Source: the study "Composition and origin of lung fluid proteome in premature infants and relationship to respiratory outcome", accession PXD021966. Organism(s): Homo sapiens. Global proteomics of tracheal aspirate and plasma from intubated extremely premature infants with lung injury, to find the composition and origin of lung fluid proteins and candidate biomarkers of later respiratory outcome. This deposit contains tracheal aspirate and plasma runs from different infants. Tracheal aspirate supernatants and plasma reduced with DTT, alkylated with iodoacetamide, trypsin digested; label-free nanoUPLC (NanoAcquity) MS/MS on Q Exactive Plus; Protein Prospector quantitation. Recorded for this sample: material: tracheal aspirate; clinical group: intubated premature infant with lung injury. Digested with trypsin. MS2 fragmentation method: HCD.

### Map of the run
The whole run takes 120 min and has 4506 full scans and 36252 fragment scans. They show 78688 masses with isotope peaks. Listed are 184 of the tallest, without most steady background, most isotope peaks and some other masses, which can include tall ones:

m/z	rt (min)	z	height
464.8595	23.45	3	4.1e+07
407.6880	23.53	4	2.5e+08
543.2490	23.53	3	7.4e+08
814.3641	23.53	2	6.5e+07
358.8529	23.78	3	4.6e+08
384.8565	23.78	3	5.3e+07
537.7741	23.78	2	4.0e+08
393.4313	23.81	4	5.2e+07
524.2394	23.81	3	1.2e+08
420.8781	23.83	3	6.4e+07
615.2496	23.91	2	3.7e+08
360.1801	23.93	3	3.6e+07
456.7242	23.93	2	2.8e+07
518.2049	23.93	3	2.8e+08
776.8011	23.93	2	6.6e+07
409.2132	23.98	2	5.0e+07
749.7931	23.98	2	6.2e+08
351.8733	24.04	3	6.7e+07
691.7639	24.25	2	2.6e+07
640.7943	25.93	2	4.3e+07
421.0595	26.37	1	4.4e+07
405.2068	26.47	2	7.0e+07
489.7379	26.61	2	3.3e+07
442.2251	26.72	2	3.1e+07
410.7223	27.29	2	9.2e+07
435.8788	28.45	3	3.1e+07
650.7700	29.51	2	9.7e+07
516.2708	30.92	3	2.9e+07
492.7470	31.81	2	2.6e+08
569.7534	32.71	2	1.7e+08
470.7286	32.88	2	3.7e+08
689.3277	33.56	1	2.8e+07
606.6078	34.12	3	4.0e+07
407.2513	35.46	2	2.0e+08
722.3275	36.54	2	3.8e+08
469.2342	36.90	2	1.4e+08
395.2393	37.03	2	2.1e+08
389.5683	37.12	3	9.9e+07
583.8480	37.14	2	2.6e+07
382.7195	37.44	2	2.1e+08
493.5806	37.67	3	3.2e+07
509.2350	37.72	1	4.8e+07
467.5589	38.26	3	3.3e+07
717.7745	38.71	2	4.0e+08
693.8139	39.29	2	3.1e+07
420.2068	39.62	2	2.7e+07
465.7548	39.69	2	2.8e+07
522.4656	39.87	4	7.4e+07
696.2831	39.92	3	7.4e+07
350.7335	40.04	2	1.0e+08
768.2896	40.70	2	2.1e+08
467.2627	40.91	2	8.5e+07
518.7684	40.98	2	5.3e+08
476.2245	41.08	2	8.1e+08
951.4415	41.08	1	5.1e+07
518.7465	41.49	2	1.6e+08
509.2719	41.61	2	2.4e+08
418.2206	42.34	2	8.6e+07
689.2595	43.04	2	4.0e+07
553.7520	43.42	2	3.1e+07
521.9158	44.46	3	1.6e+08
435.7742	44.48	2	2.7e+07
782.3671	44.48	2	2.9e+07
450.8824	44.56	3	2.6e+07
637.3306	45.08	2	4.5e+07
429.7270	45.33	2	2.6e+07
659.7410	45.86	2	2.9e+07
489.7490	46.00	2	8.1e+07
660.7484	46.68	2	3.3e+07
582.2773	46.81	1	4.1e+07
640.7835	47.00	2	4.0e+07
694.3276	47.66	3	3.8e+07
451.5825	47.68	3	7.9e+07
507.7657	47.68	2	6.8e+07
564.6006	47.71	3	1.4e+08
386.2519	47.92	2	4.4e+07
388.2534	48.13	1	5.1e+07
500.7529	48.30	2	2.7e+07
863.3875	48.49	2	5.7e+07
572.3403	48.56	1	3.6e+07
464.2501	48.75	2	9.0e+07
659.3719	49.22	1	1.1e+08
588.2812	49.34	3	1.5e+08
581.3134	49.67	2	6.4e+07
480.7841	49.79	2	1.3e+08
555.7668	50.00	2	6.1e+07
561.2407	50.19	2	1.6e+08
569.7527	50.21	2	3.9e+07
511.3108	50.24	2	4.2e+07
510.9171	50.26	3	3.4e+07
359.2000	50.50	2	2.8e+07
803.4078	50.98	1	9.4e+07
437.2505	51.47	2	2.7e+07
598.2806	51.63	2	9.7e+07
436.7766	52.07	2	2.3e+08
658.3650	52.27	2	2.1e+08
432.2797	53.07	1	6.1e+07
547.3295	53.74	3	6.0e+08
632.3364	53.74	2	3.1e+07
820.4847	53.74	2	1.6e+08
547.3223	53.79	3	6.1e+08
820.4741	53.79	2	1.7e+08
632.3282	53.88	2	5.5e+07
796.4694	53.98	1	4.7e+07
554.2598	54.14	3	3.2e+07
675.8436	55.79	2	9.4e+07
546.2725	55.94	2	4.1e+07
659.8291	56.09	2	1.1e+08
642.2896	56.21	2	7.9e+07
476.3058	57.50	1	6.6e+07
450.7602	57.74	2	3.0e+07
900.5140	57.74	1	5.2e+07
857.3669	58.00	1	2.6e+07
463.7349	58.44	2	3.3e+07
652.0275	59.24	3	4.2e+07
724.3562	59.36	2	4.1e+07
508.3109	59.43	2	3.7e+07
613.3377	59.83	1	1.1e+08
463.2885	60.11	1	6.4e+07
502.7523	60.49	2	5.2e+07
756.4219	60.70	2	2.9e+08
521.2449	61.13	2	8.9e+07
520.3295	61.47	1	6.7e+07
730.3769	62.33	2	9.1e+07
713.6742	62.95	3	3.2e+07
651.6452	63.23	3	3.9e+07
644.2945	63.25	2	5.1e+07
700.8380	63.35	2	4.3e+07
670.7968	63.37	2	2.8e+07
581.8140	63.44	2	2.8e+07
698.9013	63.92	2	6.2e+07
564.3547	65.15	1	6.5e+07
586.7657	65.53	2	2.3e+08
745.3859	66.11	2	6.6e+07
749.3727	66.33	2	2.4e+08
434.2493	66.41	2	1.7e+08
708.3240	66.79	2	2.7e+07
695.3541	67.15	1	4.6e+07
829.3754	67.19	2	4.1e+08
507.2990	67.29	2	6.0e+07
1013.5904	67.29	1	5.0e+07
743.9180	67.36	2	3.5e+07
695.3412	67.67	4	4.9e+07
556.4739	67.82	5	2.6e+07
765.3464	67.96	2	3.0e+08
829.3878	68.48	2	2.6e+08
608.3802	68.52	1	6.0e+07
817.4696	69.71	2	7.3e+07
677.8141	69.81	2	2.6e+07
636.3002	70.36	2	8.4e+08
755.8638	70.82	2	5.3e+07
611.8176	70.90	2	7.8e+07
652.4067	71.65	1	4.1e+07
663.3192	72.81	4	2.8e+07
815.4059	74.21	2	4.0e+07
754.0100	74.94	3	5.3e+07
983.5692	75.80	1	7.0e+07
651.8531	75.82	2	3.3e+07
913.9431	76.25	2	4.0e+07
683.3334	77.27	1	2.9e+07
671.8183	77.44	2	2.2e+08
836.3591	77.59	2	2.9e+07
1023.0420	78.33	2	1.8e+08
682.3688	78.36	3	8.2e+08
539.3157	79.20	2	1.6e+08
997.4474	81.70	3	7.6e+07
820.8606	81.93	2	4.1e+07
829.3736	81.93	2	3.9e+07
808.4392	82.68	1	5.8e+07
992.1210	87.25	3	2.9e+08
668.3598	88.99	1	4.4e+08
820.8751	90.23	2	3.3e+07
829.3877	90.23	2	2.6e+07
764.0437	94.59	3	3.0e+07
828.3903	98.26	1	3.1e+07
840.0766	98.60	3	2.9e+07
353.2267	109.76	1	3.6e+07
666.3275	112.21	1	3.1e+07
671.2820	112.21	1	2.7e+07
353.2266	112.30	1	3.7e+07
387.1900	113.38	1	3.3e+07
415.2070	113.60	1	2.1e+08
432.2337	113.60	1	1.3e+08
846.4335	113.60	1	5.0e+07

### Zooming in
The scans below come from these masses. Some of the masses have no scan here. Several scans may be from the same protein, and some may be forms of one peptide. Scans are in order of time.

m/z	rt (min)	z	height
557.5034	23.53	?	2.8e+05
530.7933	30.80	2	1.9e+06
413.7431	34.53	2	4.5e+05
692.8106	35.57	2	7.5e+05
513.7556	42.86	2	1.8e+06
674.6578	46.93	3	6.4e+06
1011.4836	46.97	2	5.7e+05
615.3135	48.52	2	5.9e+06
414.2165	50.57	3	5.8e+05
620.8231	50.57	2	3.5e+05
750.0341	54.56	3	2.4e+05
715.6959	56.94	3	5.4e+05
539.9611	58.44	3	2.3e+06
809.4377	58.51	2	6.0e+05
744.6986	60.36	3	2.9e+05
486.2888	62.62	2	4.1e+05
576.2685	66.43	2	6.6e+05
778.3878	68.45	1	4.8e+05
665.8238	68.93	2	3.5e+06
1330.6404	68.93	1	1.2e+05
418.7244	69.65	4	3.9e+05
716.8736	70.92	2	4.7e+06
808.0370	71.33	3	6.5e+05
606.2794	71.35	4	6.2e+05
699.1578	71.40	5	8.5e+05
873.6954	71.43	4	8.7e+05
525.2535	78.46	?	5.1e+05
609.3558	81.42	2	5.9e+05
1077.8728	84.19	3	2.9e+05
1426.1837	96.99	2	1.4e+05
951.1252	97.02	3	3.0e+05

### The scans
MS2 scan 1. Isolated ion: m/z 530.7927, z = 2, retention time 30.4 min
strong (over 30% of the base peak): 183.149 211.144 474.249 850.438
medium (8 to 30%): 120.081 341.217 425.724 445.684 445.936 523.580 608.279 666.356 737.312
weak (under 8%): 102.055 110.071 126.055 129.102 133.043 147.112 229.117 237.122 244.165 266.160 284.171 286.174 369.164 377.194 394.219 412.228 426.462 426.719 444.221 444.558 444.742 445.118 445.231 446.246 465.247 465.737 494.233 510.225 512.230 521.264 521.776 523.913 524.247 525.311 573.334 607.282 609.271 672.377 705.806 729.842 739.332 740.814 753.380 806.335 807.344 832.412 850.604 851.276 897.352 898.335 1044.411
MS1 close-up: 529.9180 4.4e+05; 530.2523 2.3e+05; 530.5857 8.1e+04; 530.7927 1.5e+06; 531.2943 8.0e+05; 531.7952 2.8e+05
Peak labels: 147.112 = y1 +K | 244.165 = y2 +P | 341.217 = y3 +P | 666.356 = y6 +PNN | 753.380 = y7 +S | 377.194 = y7²⁺ | 850.438 = y8 +P | 425.724 = y8²⁺ | 474.249 = y9²⁺ +P | 211.144 = b2 +LP | 129.102 = y1-H2O | 465.247 = y9-H2O²⁺ | 465.737 = y9-NH3²⁺ | 183.149 = a2 | 510.225 = PSPNN internal | 607.282 = PPSPNN internal
Top candidate: LPPSPNNPPK
Estimated confidence: firm
From: Mucin-7 (MUC7, Q8TAX7)

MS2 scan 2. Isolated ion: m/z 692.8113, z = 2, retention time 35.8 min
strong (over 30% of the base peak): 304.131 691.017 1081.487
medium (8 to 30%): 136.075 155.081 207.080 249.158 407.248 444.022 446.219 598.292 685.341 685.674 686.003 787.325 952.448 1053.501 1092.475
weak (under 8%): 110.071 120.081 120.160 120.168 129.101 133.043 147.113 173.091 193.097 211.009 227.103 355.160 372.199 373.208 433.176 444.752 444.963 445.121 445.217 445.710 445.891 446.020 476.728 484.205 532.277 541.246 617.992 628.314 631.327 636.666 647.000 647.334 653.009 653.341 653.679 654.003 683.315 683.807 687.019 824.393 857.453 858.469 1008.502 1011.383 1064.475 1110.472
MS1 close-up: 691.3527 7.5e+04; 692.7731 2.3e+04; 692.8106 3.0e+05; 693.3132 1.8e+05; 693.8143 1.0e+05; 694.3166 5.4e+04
Peak labels: 207.080 = y2 +GM | 304.131 = y3 +P | 433.176 = y4 +E | 787.325 = y7 +PEQ | 372.199 = b3 +SRQ | 598.292 = b5 +PE | 824.393 = b7 +PE | 952.448 = b8 +Q | 476.728 = b8²⁺ | 1081.487 = b9 +E | 541.246 = b9²⁺ | 1064.475 = b9-NH3 | 1053.501 = a9 | 683.807 = p-H2O²⁺ | 155.081 = PG internal | 227.103 = PE internal | 355.160 = QPE internal | 484.205 = EPEQ internal
Top candidate: SRQPEPEQEPGM
Estimated confidence: firm
From: Pulmonary surfactant-associated protein B (SFTPB, P07988)

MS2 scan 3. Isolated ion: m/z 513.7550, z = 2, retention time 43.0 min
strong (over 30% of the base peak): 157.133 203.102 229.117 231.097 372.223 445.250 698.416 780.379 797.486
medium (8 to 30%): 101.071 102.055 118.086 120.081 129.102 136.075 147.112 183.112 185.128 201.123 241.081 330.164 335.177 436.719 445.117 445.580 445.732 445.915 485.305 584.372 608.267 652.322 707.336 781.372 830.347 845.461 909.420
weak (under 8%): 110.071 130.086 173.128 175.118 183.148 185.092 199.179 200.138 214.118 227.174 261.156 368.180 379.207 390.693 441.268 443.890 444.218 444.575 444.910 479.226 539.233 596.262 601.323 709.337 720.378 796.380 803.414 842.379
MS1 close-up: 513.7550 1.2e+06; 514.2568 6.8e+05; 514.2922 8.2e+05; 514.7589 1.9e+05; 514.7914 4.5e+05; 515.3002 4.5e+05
Peak labels: 118.086 = y1 +V | 842.379 = y7 | 185.128 = b2 +AL | 379.207 = b4 +GH | 539.233 = b5 +C(+57.02) | 652.322 = b6 +L | 780.379 = b7 +Q | 390.693 = b7²⁺ | 909.420 = b8 +E | 229.117 = y2-H2O | 157.133 = a2 | 101.071 = Imm-Q | 102.055 = Imm-E | 110.071 = Imm-H
Top candidate: ALGHC(+57.02)LQEV
Estimated confidence: firm
From: Pulmonary surfactant-associated protein B (SFTPB, P07988)

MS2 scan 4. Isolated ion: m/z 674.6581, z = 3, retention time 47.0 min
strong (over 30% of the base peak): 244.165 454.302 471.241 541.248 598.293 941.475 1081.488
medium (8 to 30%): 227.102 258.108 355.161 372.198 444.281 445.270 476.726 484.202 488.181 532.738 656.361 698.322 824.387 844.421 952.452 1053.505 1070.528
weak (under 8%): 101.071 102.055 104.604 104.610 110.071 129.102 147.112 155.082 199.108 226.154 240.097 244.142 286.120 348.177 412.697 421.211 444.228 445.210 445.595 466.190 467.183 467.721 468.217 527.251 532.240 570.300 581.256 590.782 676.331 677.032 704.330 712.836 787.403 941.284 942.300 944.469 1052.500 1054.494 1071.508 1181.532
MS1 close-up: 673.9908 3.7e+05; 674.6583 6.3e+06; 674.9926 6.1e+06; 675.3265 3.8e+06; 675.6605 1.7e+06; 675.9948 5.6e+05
Relative to scan 2, this peptide measures about 637.34 Da heavier. Shared peaks include scan 2's b3, b5, b7, b8, b8²⁺, b9 and b9²⁺. Shifted by that mass: that scan's y2 to 844.421 (y8 here), y3 to 941.475 (y9 here).
Peak labels: 147.112 = y1 +K | 244.165 = y2 +P | 454.302 = y4 +PL | 656.361 = y6 +SD | 787.403 = y7 +M | 844.421 = y8 +G | 941.475 = y9 +P | 471.241 = y9²⁺ | 712.836 = y13²⁺ | 244.142 = b2 +SR | 372.198 = b3 +Q | 598.293 = b5 +PE | 348.177 = b6²⁺ +P | 824.387 = b7 +E | 412.697 = b7²⁺ | 952.452 = b8 +Q | 476.726 = b8²⁺ | 1081.488 = b9 +E | 541.248 = b9²⁺ | 129.102 = y1-H2O | 226.154 = y2-H2O | 1052.500 = y10-H2O | 527.251 = y10-NH3²⁺ | 590.782 = y11-H2O²⁺ | 704.330 = y13-NH3²⁺ | 467.721 = b8-H2O²⁺ | 468.217 = b8-NH3²⁺ | 532.240 = b9-H2O²⁺ | 532.738 = b9-NH3²⁺ | 581.256 = b10-NH3²⁺ | 570.300 = a5 | 155.082 = PG internal | 199.108 = PE-CO internal | 227.102 = PE internal | 240.097 = EQ-H2O internal | 258.108 = EQ internal | 286.120 = PGM internal | 355.161 = QPE internal | 484.202 = EPEQ internal | 488.181 = PGMSD internal | 101.071 = Imm-Q | 102.055 = Imm-E
Top candidate: SRQPEPEQEPGMSDPLPK
Estimated confidence: firm
From: Pulmonary surfactant-associated protein B (SFTPB, P07988)

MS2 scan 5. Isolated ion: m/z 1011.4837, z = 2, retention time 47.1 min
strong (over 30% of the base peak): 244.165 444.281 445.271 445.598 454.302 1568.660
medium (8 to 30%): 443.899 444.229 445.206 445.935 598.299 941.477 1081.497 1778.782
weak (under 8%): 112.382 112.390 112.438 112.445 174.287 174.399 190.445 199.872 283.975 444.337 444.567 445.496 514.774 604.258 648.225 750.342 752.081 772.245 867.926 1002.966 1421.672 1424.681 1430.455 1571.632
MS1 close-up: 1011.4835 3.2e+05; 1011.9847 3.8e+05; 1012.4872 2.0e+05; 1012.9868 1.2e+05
The same neutral mass as scan 4, in a different charge state and at about the same time. Shared peaks include that scan's b5, b9, y2, y4 and y9.
Peak labels: 244.165 = y2 +PK | 454.302 = y4 +PL | 941.477 = y9 | 1424.681 = y13 | 598.299 = b5 | 1081.497 = b9 | 1568.660 = b14 | 1778.782 = b16 +PL | 1002.966 = p-NH3²⁺
Top candidate: SRQPEPEQEPGMSDPLPK
Estimated confidence: tentative
From: Pulmonary surfactant-associated protein B (SFTPB, P07988), if the peptide is right

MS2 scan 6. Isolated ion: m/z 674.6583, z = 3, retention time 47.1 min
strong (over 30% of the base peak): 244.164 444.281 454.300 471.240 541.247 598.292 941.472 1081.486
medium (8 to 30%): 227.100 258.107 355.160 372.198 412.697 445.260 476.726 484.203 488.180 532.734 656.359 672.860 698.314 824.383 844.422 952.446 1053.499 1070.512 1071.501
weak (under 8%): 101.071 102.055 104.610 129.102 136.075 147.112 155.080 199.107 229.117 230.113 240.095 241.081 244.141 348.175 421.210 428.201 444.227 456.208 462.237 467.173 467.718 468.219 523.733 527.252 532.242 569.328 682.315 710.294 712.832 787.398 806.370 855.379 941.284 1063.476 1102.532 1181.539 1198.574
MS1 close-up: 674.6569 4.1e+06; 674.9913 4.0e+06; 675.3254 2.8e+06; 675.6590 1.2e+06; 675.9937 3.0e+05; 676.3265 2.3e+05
The same precursor as scan 4 and at about the same time. Shared peaks include scan 4's y2, y4, y6, y7, y8, y9, y9²⁺ and y13²⁺.
Peak labels: 147.112 = y1 +K | 244.164 = y2 +P | 454.300 = y4 +PL | 569.328 = y5 +D | 656.359 = y6 +S | 787.398 = y7 +M | 844.422 = y8 +G | 941.472 = y9 +P | 471.240 = y9²⁺ | 1070.512 = y10 +E | 1198.574 = y11 +Q | 712.832 = y13²⁺ +PE | 244.141 = b2 +SR | 372.198 = b3 +Q | 598.292 = b5 +PE | 348.175 = b6²⁺ +P | 824.383 = b7 +E | 412.697 = b7²⁺ | 952.446 = b8 +Q | 476.726 = b8²⁺ | 1081.486 = b9 +E | 541.247 = b9²⁺ | 129.102 = y1-H2O | 462.237 = y9-H2O²⁺ | 527.252 = y10-NH3²⁺ | 1181.539 = y11-NH3 | 806.370 = b7-H2O | 467.718 = b8-H2O²⁺ | 1063.476 = b9-H2O | 532.242 = b9-H2O²⁺ | 532.734 = b9-NH3²⁺ | 1053.499 = a9 | 155.080 = PG internal | 199.107 = PE-CO internal | 227.100 = PE internal | 230.113 = EQ-CO internal | 240.095 = EQ-H2O internal | 258.107 = EQ internal | 355.160 = QPE internal | 484.203 = EPEQ internal | 488.180 = PGMSD internal | 710.294 = PEPEQE internal | 101.071 = Imm-Q | 102.055 = Imm-E
Top candidate: SRQPEPEQEPGMSDPLPK
Estimated confidence: firm
From: Pulmonary surfactant-associated protein B (SFTPB, P07988)

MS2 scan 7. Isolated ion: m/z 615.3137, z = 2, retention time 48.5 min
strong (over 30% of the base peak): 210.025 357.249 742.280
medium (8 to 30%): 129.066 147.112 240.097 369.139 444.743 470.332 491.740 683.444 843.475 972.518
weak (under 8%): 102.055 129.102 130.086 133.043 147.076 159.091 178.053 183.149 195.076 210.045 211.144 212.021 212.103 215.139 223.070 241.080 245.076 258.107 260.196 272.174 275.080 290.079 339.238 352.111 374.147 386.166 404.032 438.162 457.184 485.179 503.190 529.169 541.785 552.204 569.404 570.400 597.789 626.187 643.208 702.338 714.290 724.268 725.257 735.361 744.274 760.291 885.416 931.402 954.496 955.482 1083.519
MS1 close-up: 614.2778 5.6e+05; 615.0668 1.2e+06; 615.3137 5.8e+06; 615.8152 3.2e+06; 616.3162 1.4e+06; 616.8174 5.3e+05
Peak labels: 147.112 = y1 +K | 260.196 = y2 +L | 357.249 = y3 +P | 470.332 = y4 +L | 569.404 = y5 +V | 683.444 = y6 +N | 843.475 = y7 +C(+57.02) | 972.518 = y8 +E | 258.107 = b2 +EQ | 760.291 = b6 | 1083.519 = b9 +LPL | 129.102 = y1-H2O | 130.086 = y1-NH3 | 339.238 = y3-H2O | 954.496 = y8-H2O | 955.482 = y8-NH3 | 541.785 = y9-H2O²⁺ | 240.097 = b2-H2O | 241.080 = b2-NH3 | 369.139 = b3-H2O | 529.169 = b4-H2O | 643.208 = b5-H2O | 742.280 = b6-H2O | 102.055 = a1 | 183.149 = LP-CO internal | 211.144 = LP internal | 275.080 = C(+57.02)N internal | 290.079 = EC(+57.02) internal | 374.147 = C(+57.02)NV internal | 503.190 = EC(+57.02)NV internal | 133.043 = Imm-C(cam)
Top candidate: EQEC(+57.02)NVLPLK
Estimated confidence: firm
From: Pulmonary surfactant-associated protein B (SFTPB, P07988)

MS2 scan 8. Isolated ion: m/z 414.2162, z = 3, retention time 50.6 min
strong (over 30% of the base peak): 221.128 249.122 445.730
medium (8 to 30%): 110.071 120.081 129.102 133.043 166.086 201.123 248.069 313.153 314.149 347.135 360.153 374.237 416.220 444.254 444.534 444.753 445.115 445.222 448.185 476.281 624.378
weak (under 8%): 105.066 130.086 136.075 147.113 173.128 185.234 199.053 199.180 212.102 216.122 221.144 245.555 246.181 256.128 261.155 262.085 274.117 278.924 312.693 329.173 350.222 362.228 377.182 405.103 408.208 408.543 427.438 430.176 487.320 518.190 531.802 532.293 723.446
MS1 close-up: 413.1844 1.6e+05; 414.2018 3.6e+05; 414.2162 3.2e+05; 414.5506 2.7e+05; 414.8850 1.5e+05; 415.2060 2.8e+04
Peak labels: 147.113 = y1 +K | 261.155 = y2 +N | 374.237 = y3 +L | 487.320 = y4 +I | 624.378 = y5 +H | 312.693 = y5²⁺ | 723.446 = y6 +V | 362.228 = y6²⁺ | 476.281 = y8²⁺ +DI | 405.103 = b3 +C(+57.02)ED | 518.190 = b4 +I | 129.102 = y1-H2O | 130.086 = y1-NH3 | 531.802 = y9-H2O²⁺ | 532.293 = y9-NH3²⁺ | 133.043 = a1 | 262.085 = a2 | 408.208 = p-H2O³⁺ | 408.543 = p-NH3³⁺ | 110.071 = Imm-H
Top candidate: C(+57.02)EDIVHILNK
Estimated confidence: firm
From: Pulmonary surfactant-associated protein B (SFTPB, P07988)

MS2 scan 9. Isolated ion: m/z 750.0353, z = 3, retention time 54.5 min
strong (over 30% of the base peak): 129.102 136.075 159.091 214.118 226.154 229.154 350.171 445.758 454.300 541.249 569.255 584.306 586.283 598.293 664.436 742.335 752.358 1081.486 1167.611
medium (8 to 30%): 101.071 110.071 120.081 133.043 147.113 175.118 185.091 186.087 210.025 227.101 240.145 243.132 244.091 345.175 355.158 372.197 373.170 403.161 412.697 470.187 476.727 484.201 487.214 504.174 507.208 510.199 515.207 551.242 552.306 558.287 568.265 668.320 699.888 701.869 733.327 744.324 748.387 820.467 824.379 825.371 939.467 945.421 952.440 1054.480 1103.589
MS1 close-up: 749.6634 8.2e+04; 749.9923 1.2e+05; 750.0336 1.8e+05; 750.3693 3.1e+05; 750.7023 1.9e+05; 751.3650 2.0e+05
Compared with scan 6, this peptide measures about 226.13 Da heavier. Shared peaks include scan 6's b3, b5, b7, b7²⁺, b8, b8²⁺, b9 and b9²⁺. Shifted by that mass, divided by the ion's charge: that scan's y9 to 1167.611 (y11 here), y9²⁺ to 584.306 (y11²⁺ here).
Peak labels: 229.154 = y2 +PL | 454.300 = y4 +PK | 664.436 = y6 +PL | 1167.611 = y11 | 584.306 = y11²⁺ | 372.197 = b3 +SRQ | 598.293 = b5 +PE | 824.379 = b7 +PE | 412.697 = b7²⁺ | 952.440 = b8 +Q | 476.727 = b8²⁺ | 1081.486 = b9 +E | 541.249 = b9²⁺ | 552.306 = y11-CH4SO²⁺ | 355.158 = QPE internal | 484.201 = EPEQ internal | 504.174 = PGM(+15.99)SD internal | 101.071 = Imm-Q
Top candidate: SRQPEPEQEPGM(+15.99)SDPLPKPL
Estimated confidence: tentative
Could also be: SRQPEPEQEP(+15.99)GMSDPLPKPL, speculative
The fragments leave the site open.
From: Pulmonary surfactant-associated protein B (SFTPB, P07988)

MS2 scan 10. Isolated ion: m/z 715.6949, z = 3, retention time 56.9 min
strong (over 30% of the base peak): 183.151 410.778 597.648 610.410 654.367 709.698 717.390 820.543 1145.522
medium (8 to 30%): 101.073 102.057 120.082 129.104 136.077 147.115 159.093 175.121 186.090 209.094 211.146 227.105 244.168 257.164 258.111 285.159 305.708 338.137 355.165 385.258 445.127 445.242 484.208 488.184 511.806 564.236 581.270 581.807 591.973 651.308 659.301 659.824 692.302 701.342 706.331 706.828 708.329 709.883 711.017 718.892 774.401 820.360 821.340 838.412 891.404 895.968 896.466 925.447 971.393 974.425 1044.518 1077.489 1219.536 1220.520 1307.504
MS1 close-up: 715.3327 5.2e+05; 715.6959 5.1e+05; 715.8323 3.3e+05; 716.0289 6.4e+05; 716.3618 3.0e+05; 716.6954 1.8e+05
Peak labels: 175.121 = y1 +R | 385.258 = y3 +PL | 610.410 = y5 +PK | 305.708 = y5²⁺ | 820.543 = y7 +PL | 410.778 = y7²⁺ | 511.806 = y9²⁺ +SD | 654.367 = y12²⁺ +PGM | 718.892 = y13²⁺ +E | 895.968 = y16²⁺ +PEQ | 597.648 = y16³⁺ | 355.165 = b3 +QPE | 709.883 = y13-H2O²⁺ | 774.401 = y14-NH3²⁺ | 209.094 = b2-NH3 | 338.137 = b3-NH3 | 564.236 = b5-NH3 | 692.302 = b6-NH3 | 820.360 = b7-H2O | 821.340 = b7-NH3 | 974.425 = b9-H2O | 101.073 = a1 | 709.698 = p-H2O³⁺ | 183.151 = PL-CO internal | 211.146 = PL internal | 227.105 = PE internal | 258.111 = EQ internal | 484.208 = EPEQ internal | 488.184 = PGMSD internal | 102.057 = Imm-E | 896.466 = y16²⁺ M+1
Top candidate: QPEPEQEPGMSDPLPKPLR
Estimated confidence: good
From: Pulmonary surfactant-associated protein B (SFTPB, P07988)

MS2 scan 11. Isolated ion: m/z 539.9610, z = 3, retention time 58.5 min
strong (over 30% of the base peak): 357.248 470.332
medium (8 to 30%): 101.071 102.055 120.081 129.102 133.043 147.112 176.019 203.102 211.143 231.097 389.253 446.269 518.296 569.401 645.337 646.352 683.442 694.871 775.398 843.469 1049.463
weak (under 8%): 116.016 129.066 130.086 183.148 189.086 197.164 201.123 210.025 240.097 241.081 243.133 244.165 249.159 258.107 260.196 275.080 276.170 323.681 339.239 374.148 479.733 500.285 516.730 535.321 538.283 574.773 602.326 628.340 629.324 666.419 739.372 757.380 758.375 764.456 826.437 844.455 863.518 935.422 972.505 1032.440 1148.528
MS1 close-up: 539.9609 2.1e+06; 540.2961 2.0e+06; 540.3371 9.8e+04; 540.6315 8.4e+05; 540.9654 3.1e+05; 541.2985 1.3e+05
Relative to scan 7, this peptide measures about 388.25 Da heavier. Recurring here: scan 7's y1, y2, y3, y4, y5, y6, y7 and y8. Shifted by that mass: that scan's b2 to 646.352 (b5 here), b6 to 1148.528 (b9 here).
Peak labels: 147.112 = y1 +K | 260.196 = y2 +L | 357.248 = y3 +P | 470.332 = y4 +L | 569.401 = y5 +V | 683.442 = y6 +N | 843.469 = y7 +C(+57.02) | 972.505 = y8 +E | 276.170 = b2 +KF | 389.253 = b3 +L | 518.296 = b4 +E | 646.352 = b5 +Q | 323.681 = b5²⁺ | 775.398 = b6 +E | 935.422 = b7 +C(+57.02) | 1049.463 = b8 +N | 1148.528 = b9 +V | 574.773 = b9²⁺ | 129.102 = y1-H2O | 130.086 = y1-NH3 | 339.239 = y3-H2O | 666.419 = y6-NH3 | 826.437 = y7-NH3 | 500.285 = b4-H2O | 628.340 = b5-H2O | 629.324 = b5-NH3 | 757.380 = b6-H2O | 758.375 = b6-NH3 | 1032.440 = b8-NH3 | 516.730 = b8-NH3²⁺ | 183.148 = LP-CO internal | 211.143 = LP internal | 240.097 = EQ-H2O internal | 243.133 = LE internal | 258.107 = EQ internal | 275.080 = C(+57.02)N internal | 374.148 = C(+57.02)NV internal | 101.071 = Imm-Q | 102.055 = Imm-E | 120.081 = Imm-F | 133.043 = Imm-C(cam)
Top candidate: KFLEQEC(+57.02)NVLPLK
Estimated confidence: firm
From: Pulmonary surfactant-associated protein B (SFTPB, P07988)

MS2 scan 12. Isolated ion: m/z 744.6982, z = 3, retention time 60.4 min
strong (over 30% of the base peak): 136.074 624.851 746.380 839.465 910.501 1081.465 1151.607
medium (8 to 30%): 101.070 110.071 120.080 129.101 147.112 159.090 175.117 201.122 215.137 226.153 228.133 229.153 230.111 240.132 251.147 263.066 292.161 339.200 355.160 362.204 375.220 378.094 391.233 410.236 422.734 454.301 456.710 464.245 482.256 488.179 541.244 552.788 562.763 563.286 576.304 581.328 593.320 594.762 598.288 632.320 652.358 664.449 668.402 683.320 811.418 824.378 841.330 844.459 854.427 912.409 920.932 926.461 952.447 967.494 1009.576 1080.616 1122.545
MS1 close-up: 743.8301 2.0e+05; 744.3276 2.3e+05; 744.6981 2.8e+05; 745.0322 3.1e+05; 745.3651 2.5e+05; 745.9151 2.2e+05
Against scan 6, the neutral mass is about 210.12 Da heavier. Shared peaks include that scan's b5, b7, b8, b9 and b9²⁺. Moved by the same mass, divided by the ion's charge: scan 6's y9 to 1151.607 (y11 here), y9²⁺ to 576.304 (y11²⁺ here).
Peak labels: 229.153 = y2 +PL | 454.301 = y4 +PK | 1151.607 = y11 | 576.304 = y11²⁺ | 598.288 = b5 | 824.378 = b7 +PE | 952.447 = b8 +Q | 1081.465 = b9 +E | 541.244 = b9²⁺ | 632.320 = y12-NH3²⁺ | 101.070 = Imm-Q
Top candidate: SRQPEPEQEPGMSDPLPKPL
Estimated confidence: good
From: Pulmonary surfactant-associated protein B (SFTPB, P07988)

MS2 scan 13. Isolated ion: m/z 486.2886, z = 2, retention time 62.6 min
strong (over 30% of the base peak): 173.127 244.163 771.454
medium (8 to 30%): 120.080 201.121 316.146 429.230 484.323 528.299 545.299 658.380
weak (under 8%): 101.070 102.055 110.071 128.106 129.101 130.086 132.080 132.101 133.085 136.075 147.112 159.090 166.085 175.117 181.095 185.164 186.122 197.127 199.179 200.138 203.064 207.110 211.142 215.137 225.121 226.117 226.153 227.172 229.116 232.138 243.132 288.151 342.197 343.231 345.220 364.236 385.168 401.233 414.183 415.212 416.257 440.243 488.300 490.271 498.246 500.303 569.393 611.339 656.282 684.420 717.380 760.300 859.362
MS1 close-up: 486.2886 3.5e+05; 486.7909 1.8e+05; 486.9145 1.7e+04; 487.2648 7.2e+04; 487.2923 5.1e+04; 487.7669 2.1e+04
Peak labels: 147.112 = y1 +K | 244.163 = y2 +P | 343.231 = y3 +V | 569.393 = y5 +LL | 684.420 = y6 +D | 771.454 = y7 +S | 201.121 = b2 +SI | 288.151 = b3 +S | 129.101 = y1-H2O | 130.086 = y1-NH3 | 226.153 = y2-H2O | 385.168 = b4-H2O | 498.246 = b5-H2O | 611.339 = b6-H2O | 173.127 = a2 | 197.127 = VP internal | 199.179 = LL-CO internal | 203.064 = SD internal | 227.172 = LL internal | 229.116 = DL internal | 316.146 = ISD internal | 342.197 = DLL internal | 429.230 = ISDL internal
Top candidate: SISDLLVPK
Estimated confidence: firm
From: Rab GDP dissociation inhibitor beta (GDI2, P50395)

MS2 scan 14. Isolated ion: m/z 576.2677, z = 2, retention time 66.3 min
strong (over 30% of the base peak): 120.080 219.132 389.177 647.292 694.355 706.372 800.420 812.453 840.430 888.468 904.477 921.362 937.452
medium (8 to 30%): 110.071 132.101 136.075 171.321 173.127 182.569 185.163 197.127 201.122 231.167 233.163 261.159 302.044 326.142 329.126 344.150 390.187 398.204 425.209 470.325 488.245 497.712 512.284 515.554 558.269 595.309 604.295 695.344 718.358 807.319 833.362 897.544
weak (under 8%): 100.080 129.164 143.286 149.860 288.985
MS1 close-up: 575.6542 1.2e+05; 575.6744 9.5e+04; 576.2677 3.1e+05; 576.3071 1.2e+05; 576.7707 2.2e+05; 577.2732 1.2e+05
Peak labels: 132.101 = y1 +L | 231.167 = y2 +V | 261.159 = b2 +FL | 647.292 = b5 +EQE | 807.319 = b6 +C(+57.02) | 921.362 = b7 +N | 233.163 = a2 | 120.080 = Imm-F
Top candidate: FLEQEC(+57.02)NVL
Estimated confidence: firm
From: Pulmonary surfactant-associated protein B (SFTPB, P07988)

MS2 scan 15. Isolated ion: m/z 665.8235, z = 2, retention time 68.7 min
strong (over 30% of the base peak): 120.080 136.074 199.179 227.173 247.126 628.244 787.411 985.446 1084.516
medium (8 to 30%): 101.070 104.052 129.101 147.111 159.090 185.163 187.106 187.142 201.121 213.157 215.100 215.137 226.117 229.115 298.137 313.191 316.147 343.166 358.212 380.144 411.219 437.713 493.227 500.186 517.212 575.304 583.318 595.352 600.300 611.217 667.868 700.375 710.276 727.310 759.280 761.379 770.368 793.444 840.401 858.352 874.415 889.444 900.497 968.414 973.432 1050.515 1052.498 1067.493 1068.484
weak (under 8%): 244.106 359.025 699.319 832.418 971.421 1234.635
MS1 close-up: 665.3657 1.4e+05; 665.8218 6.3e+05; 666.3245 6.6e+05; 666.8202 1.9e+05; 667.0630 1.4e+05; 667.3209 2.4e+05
Peak labels: 247.126 = y2 +LD | 973.432 = y8 | 227.173 = b2 +LL | 358.212 = b3 +M | 583.318 = b5 +PQ | 985.446 = b8 +C(+57.02)NQ | 1084.516 = b9 +V | 229.115 = y2-H2O | 968.414 = b8-NH3 | 1067.493 = b9-NH3 | 199.179 = a2 | 500.186 = PQC(+57.02)N internal | 628.244 = PQC(+57.02)NQ internal | 727.310 = PQC(+57.02)NQV internal | 101.070 = Imm-Q | 104.052 = Imm-M
Top candidate: LLMPQC(+57.02)NQVLD
Estimated confidence: firm
From: Pulmonary surfactant-associated protein B (SFTPB, P07988)

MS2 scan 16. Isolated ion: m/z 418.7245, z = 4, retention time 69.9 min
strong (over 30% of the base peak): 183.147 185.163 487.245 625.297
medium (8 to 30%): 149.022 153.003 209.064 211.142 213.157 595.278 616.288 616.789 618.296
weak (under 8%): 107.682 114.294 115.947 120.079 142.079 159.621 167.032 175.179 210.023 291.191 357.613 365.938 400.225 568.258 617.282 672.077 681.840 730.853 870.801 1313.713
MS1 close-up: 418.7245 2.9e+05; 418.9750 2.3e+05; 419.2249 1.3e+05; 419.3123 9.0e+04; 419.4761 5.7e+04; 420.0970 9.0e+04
Peak labels: no ion series assigned
Top candidate: unknown

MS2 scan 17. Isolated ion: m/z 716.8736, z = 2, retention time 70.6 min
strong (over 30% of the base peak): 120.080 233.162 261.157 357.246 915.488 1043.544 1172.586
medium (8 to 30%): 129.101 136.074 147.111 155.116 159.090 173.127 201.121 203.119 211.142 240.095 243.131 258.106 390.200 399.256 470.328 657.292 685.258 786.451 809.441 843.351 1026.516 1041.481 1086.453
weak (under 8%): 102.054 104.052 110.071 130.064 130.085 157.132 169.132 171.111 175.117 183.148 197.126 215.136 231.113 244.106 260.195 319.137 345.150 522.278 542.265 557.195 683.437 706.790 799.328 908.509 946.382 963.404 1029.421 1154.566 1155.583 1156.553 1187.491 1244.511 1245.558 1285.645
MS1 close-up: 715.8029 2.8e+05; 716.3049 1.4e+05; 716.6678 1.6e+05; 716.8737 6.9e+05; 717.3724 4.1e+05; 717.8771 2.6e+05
Against scan 11, this peptide measures about 185.13 Da lighter. Recurring here: that scan's y1, y2, y3, y4 and y6.
Peak labels: 147.111 = y1 +K | 260.195 = y2 +L | 357.246 = y3 +P | 470.328 = y4 +L | 683.437 = y6 +NV | 786.451 = y7 +C | 915.488 = y8 +E | 1043.544 = y9 +Q | 522.278 = y9²⁺ | 1172.586 = y10 +E | 261.157 = b2 +FL | 390.200 = b3 +E | 129.101 = y1-H2O | 130.085 = y1-NH3 | 1026.516 = y9-NH3 | 1154.566 = y10-H2O | 946.382 = b8-NH3 | 233.162 = a2 | 183.148 = LP-CO internal | 211.142 = LP internal | 215.136 = LE-CO internal | 240.095 = EQ-H2O internal | 243.131 = LE internal | 258.106 = EQ internal | 102.054 = Imm-E | 120.080 = Imm-F
Top candidate: FLEQECNVLPLK
Estimated confidence: firm
From: Pulmonary surfactant-associated protein B (SFTPB, P07988)

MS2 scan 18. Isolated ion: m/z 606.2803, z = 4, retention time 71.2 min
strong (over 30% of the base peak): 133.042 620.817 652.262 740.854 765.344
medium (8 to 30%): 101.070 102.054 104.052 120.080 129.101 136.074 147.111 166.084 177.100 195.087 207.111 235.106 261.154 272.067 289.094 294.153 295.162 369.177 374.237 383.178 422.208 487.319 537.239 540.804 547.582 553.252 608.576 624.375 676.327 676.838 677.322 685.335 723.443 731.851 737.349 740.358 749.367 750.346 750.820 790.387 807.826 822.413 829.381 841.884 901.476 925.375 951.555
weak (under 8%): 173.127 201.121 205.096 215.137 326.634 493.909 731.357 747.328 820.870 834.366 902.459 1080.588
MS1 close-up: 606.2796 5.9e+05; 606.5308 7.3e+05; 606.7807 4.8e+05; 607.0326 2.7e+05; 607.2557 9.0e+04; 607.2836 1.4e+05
Relative to scan 8, this peptide measures about 1181.47 Da heavier. Shared peaks include scan 8's y1, y2, y3, y4, y5 and y6.
Peak labels: 147.111 = y1 +K | 261.154 = y2 +N | 374.237 = y3 +L | 487.319 = y4 +I | 624.375 = y5 +H | 723.443 = y6 +V | 951.555 = y8 +DI | 1080.588 = y9 +E | 540.804 = y9²⁺ | 620.817 = y10²⁺ +C(+57.02) | 685.335 = y11²⁺ +E | 749.367 = y12²⁺ +Q | 829.381 = y13²⁺ +C(+57.02) | 553.252 = y13³⁺ | 195.087 = b2 +GH | 294.153 = b3 +V | 422.208 = b5 +GA | 537.239 = b6 +D | 652.262 = b7 +D | 326.634 = b7²⁺ | 765.344 = b8 +L | 383.178 = b8²⁺ | 925.375 = b9 +C(+57.02) | 129.101 = y1-H2O | 676.327 = y11-H2O²⁺ | 740.358 = y12-H2O²⁺ | 740.854 = y12-NH3²⁺ | 820.870 = y13-NH3²⁺ | 747.328 = b8-H2O | 737.349 = a8 | 289.094 = C(+57.02)Q internal | 101.070 = Imm-Q | 102.054 = Imm-E | 133.042 = Imm-C(cam)
Top candidate: GHVGADDLC(+57.02)QEC(+57.02)EDIVHILNK
Estimated confidence: firm
From: Pulmonary surfactant-associated protein B (SFTPB, P07988)

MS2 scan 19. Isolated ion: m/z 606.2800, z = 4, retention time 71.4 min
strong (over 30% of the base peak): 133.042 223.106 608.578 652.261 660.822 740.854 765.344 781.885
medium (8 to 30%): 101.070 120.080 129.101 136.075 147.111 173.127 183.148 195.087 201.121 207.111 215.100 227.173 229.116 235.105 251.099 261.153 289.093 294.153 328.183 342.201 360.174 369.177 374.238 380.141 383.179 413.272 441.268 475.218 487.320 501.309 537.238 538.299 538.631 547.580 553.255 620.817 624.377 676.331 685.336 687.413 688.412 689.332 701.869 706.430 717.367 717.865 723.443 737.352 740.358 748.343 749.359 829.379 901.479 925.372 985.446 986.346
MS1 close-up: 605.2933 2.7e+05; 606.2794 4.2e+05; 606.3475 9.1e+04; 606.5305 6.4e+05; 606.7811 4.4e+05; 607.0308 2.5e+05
The same precursor as scan 18 and at about the same time. The peaks in common include scan 18's y4, y5, y6, y10²⁺, y11²⁺, y12²⁺, y13²⁺ and y13³⁺.
Peak labels: 147.111 = y1 +K | 261.153 = y2 +N | 374.238 = y3 +L | 487.320 = y4 +I | 624.377 = y5 +H | 723.443 = y6 +V | 620.817 = y10²⁺ | 685.336 = y11²⁺ +E | 749.359 = y12²⁺ +Q | 829.379 = y13²⁺ +C(+57.02) | 553.255 = y13³⁺ | 195.087 = b2 +GH | 294.153 = b3 +V | 537.238 = b6 +GAD | 652.261 = b7 +D | 765.344 = b8 +L | 383.179 = b8²⁺ | 925.372 = b9 +C(+57.02) | 129.101 = y1-H2O | 676.331 = y11-H2O²⁺ | 740.358 = y12-H2O²⁺ | 740.854 = y12-NH3²⁺ | 737.352 = a8 | 201.121 = DL-CO internal | 227.173 = IL internal | 229.116 = DL internal | 289.093 = C(+57.02)Q internal | 328.183 = DIV internal | 101.070 = Imm-Q | 133.042 = Imm-C(cam)
Top candidate: GHVGADDLC(+57.02)QEC(+57.02)EDIVHILNK
Estimated confidence: firm
From: Pulmonary surfactant-associated protein B (SFTPB, P07988)

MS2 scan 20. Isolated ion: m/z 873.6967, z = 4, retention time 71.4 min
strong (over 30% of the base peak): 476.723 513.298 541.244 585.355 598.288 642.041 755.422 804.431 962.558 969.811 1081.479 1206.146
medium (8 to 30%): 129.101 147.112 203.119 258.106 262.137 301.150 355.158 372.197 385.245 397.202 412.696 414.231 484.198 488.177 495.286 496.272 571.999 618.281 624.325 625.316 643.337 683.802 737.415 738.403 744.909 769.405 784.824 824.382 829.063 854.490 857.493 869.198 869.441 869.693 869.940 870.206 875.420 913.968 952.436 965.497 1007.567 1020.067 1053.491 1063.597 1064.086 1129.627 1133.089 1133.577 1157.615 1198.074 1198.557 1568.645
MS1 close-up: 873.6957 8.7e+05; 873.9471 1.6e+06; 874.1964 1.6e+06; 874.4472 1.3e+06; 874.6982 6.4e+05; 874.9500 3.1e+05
Against scan 12, this peptide measures about 1259.68 Da heavier. Shared peaks include scan 12's b5, b7, b8, b9 and b9²⁺. Moved by the same mass, divided by the ion's charge: scan 12's y11²⁺ to 1206.146 (y22²⁺ here).
Peak labels: 147.112 = y1 +K | 262.137 = y2 +D | 585.355 = y5 +PLL | 1007.567 = y9 | 744.909 = y13²⁺ | 857.493 = y15²⁺ +PK | 571.999 = y15³⁺ | 962.558 = y17²⁺ +PL | 642.041 = y17³⁺ | 1020.067 = y18²⁺ +D | 1063.597 = y19²⁺ +S | 1157.615 = y21²⁺ +GM | 1206.146 = y22²⁺ +P | 804.431 = y22³⁺ | 965.497 = y26³⁺ | 372.197 = b3 +SRQ | 598.288 = b5 +PE | 824.382 = b7 +PE | 412.696 = b7²⁺ | 952.436 = b8 +Q | 476.723 = b8²⁺ | 1081.479 = b9 +E | 541.244 = b9²⁺ | 618.281 = b11²⁺ +PG | 683.802 = b12²⁺ +M | 1568.645 = b14 +SD | 784.824 = b14²⁺ | 829.063 = b22³⁺ | 969.811 = b26³⁺ | 129.101 = y1-H2O | 495.286 = y9-H2O²⁺ | 1053.491 = a9 | 869.198 = p-H2O⁴⁺ | 869.441 = p-NH3⁴⁺ | 258.106 = EQ internal | 355.158 = QPE internal | 484.198 = EPEQ internal | 488.177 = PGMSD internal | 869.693 = p-NH3⁴⁺ M+1 | 869.940 = p-NH3⁴⁺ M+2
Top candidate: SRQPEPEQEPGMSDPLPKPLRDPLPDPLLDK
Estimated confidence: firm
From: Pulmonary surfactant-associated protein B (SFTPB, P07988)

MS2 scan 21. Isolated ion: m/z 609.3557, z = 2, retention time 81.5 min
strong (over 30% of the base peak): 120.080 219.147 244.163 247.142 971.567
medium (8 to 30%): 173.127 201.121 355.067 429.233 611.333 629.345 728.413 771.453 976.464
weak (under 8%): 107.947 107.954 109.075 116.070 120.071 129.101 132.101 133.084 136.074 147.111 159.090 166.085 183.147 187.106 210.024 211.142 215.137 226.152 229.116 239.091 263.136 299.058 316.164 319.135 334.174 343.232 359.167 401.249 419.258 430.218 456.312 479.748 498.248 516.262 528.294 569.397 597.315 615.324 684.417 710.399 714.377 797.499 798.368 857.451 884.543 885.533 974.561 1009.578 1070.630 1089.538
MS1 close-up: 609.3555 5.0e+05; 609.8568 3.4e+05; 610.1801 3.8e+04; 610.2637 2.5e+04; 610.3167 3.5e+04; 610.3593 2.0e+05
Compared with scan 13, this peptide measures about 246.13 Da heavier. Shared peaks include scan 13's y1, y2, y3, y5, y6 and y7.
Peak labels: 147.111 = y1 +K | 244.163 = y2 +P | 343.232 = y3 +V | 456.312 = y4 +L | 569.397 = y5 +L | 684.417 = y6 +D | 771.453 = y7 +S | 884.543 = y8 +I | 971.567 = y9 +S | 1070.630 = y10 +V | 247.142 = b2 +FV | 334.174 = b3 +S | 129.101 = y1-H2O | 226.152 = y2-H2O | 316.164 = b3-H2O | 219.147 = a2 | 173.127 = SI-CO internal | 187.106 = VS internal | 201.121 = SI internal | 229.116 = DL internal | 429.233 = ISDL internal | 120.080 = Imm-F
Top candidate: FVSISDLLVPK
Estimated confidence: firm
From: Rab GDP dissociation inhibitor beta (GDI2, P50395)

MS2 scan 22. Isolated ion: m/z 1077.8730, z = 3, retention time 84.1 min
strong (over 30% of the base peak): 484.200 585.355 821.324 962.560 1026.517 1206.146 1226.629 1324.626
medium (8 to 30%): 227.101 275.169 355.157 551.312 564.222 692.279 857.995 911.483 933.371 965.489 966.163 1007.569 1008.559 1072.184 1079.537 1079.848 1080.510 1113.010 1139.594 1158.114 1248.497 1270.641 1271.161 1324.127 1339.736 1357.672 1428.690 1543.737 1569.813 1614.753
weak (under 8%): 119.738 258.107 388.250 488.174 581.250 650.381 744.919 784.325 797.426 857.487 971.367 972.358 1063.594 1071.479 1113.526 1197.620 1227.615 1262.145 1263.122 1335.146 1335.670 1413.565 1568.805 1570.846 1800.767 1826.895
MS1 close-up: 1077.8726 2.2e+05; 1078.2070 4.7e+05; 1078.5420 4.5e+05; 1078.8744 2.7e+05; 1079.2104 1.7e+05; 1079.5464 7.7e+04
Relative to scan 20, the neutral mass is about 260.16 Da lighter. Shared peaks include that scan's y5, y9, y13²⁺, y15²⁺, y17²⁺, y19²⁺, y22²⁺ and y26³⁺. Shifted by that mass: scan 20's b7 to 564.222 (b5 here), b8 to 692.279 (b6 here), b9 to 821.324 (b7 here).
Peak labels: 585.355 = y5 | 797.426 = y7 +PD | 1007.569 = y9 +PL | 744.919 = y13²⁺ | 857.487 = y15²⁺ +PK | 962.560 = y17²⁺ +PL | 1063.594 = y19²⁺ +SD | 1206.146 = y22²⁺ +PGM | 1270.641 = y23²⁺ +E | 965.489 = y26³⁺ +PEQ | 564.222 = b5 | 692.279 = b6 +Q | 821.324 = b7 +E | 1113.010 = b20²⁺ | 1324.127 = b24²⁺ | 1197.620 = y22-NH3²⁺ | 1262.145 = y23-NH3²⁺ | 1072.184 = p-NH3³⁺ | 355.157 = PEQ internal | 484.200 = EPEQ internal | 488.174 = PGMSD internal | 581.250 = PEPEQ internal | 857.995 = y15²⁺ M+1 | 1324.626 = b24²⁺ M+1
Top candidate: (-17.03)-QPEPEQEPGMSDPLPKPLRDPLPDPLLDK
Estimated confidence: good
From: Pulmonary surfactant-associated protein B (SFTPB, P07988)

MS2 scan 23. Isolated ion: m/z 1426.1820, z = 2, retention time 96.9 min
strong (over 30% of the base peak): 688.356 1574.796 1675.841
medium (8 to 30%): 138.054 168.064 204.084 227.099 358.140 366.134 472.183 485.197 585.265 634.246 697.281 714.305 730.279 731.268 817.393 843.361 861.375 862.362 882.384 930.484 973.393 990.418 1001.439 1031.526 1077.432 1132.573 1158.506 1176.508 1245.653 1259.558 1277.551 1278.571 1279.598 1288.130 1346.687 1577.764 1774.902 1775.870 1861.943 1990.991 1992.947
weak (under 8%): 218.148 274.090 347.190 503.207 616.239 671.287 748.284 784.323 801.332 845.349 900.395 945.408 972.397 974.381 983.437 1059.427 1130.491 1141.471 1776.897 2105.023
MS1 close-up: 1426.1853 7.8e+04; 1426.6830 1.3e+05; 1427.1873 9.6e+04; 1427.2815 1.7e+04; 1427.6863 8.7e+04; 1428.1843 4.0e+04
Peak labels: 218.148 = y2 +AK | 347.190 = y3 +E | 688.356 = y7 | 817.393 = y8 +E | 930.484 = y9 +L | 1031.526 = y10 +T | 1132.573 = y11 +T | 1245.653 = y12 +L | 1346.687 = y13 +T | 1574.796 = y15 +PM | 1675.841 = y16 +T | 1774.902 = y17 +V | 1861.943 = y18 +S | 1990.991 = y19 +E | 1288.130 = y24²⁺ | 503.207 = b4 | 634.246 = b5 +M | 748.284 = b6 +N | 861.375 = b7 +L | 990.418 = b8 +E | 1077.432 = b9 +S | 1176.508 = b10 +V | 1277.551 = b11 +T | 1279.598 = y24-NH3²⁺ | 485.197 = b4-H2O | 616.239 = b5-H2O | 730.279 = b6-H2O | 731.268 = b6-NH3 | 843.361 = b7-H2O | 972.397 = b8-H2O | 973.393 = b8-NH3 | 1059.427 = b9-H2O | 1158.506 = b10-H2O | 1259.558 = b11-H2O | 227.099 = PE internal | 358.140 = PEM internal | 472.183 = PEMN internal | 585.265 = PEMNL internal | 714.305 = PEMNLE internal
Top candidate: EFPEMNLESVTPMTLTTLEGGNLEAK
Estimated confidence: firm
From: Lipocalin-1 (LCN1, P31025)

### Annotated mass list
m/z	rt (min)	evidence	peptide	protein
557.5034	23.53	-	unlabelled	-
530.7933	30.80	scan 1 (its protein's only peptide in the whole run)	LPPSPNNPPK	MUC7 (rests on one peptide)
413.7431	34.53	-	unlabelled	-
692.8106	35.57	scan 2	SRQPEPEQEPGM	SFTPB
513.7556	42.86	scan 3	ALGHC(+57.02)LQEV	SFTPB
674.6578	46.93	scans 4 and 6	SRQPEPEQEPGMSDPLPK	SFTPB
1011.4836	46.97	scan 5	SRQPEPEQEPGMSDPLPK (uncertain)	SFTPB, if the peptide is right
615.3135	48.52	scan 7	EQEC(+57.02)NVLPLK	SFTPB
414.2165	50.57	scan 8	C(+57.02)EDIVHILNK	SFTPB
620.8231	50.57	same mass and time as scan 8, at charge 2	C(+57.02)EDIVHILNK	SFTPB
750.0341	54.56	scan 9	SRQPEPEQEPGM(+15.99)SDPLPKPL (site uncertain)	SFTPB
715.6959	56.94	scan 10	QPEPEQEPGMSDPLPKPLR	SFTPB
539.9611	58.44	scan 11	KFLEQEC(+57.02)NVLPLK	SFTPB
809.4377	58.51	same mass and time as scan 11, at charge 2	KFLEQEC(+57.02)NVLPLK	SFTPB
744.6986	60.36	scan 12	SRQPEPEQEPGMSDPLPKPL	SFTPB
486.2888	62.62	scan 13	SISDLLVPK	GDI2
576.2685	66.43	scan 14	FLEQEC(+57.02)NVL	SFTPB
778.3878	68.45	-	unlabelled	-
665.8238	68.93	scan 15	LLMPQC(+57.02)NQVLD	SFTPB
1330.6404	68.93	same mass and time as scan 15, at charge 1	LLMPQC(+57.02)NQVLD	SFTPB
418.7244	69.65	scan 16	unlabelled	-
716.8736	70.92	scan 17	FLEQECNVLPLK	SFTPB
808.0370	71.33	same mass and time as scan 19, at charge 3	GHVGADDLC(+57.02)QEC(+57.02)EDIVHILNK	SFTPB
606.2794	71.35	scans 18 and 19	GHVGADDLC(+57.02)QEC(+57.02)EDIVHILNK	SFTPB
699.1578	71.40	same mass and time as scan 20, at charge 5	SRQPEPEQEPGMSDPLPKPLRDPLPDPLLDK	SFTPB
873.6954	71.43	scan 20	SRQPEPEQEPGMSDPLPKPLRDPLPDPLLDK	SFTPB
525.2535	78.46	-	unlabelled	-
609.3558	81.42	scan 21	FVSISDLLVPK	GDI2
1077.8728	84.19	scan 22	(-17.03)-QPEPEQEPGMSDPLPKPLRDPLPDPLLDK	SFTPB
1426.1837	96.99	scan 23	EFPEMNLESVTPMTLTTLEGGNLEAK	LCN1
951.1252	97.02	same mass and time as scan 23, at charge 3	EFPEMNLESVTPMTLTTLEGGNLEAK	LCN1

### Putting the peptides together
- Scans 2, 3, 4, 6, 7, 8, 9, 10, 11, 12, 14, 15, 17, 18, 19, 20 and 22: 14 peptides of Pulmonary surfactant-associated protein B (SFTPB, P07988). These scans cover residues 51-59, 61-81, 94-117 and 145-175 of its 381 residues. Scan 5 may belong here too.
- Scans 13 and 21: 2 peptides of Rab GDP dissociation inhibitor beta (GDI2, P50395). These scans cover residues 380-390 of its 445 residues.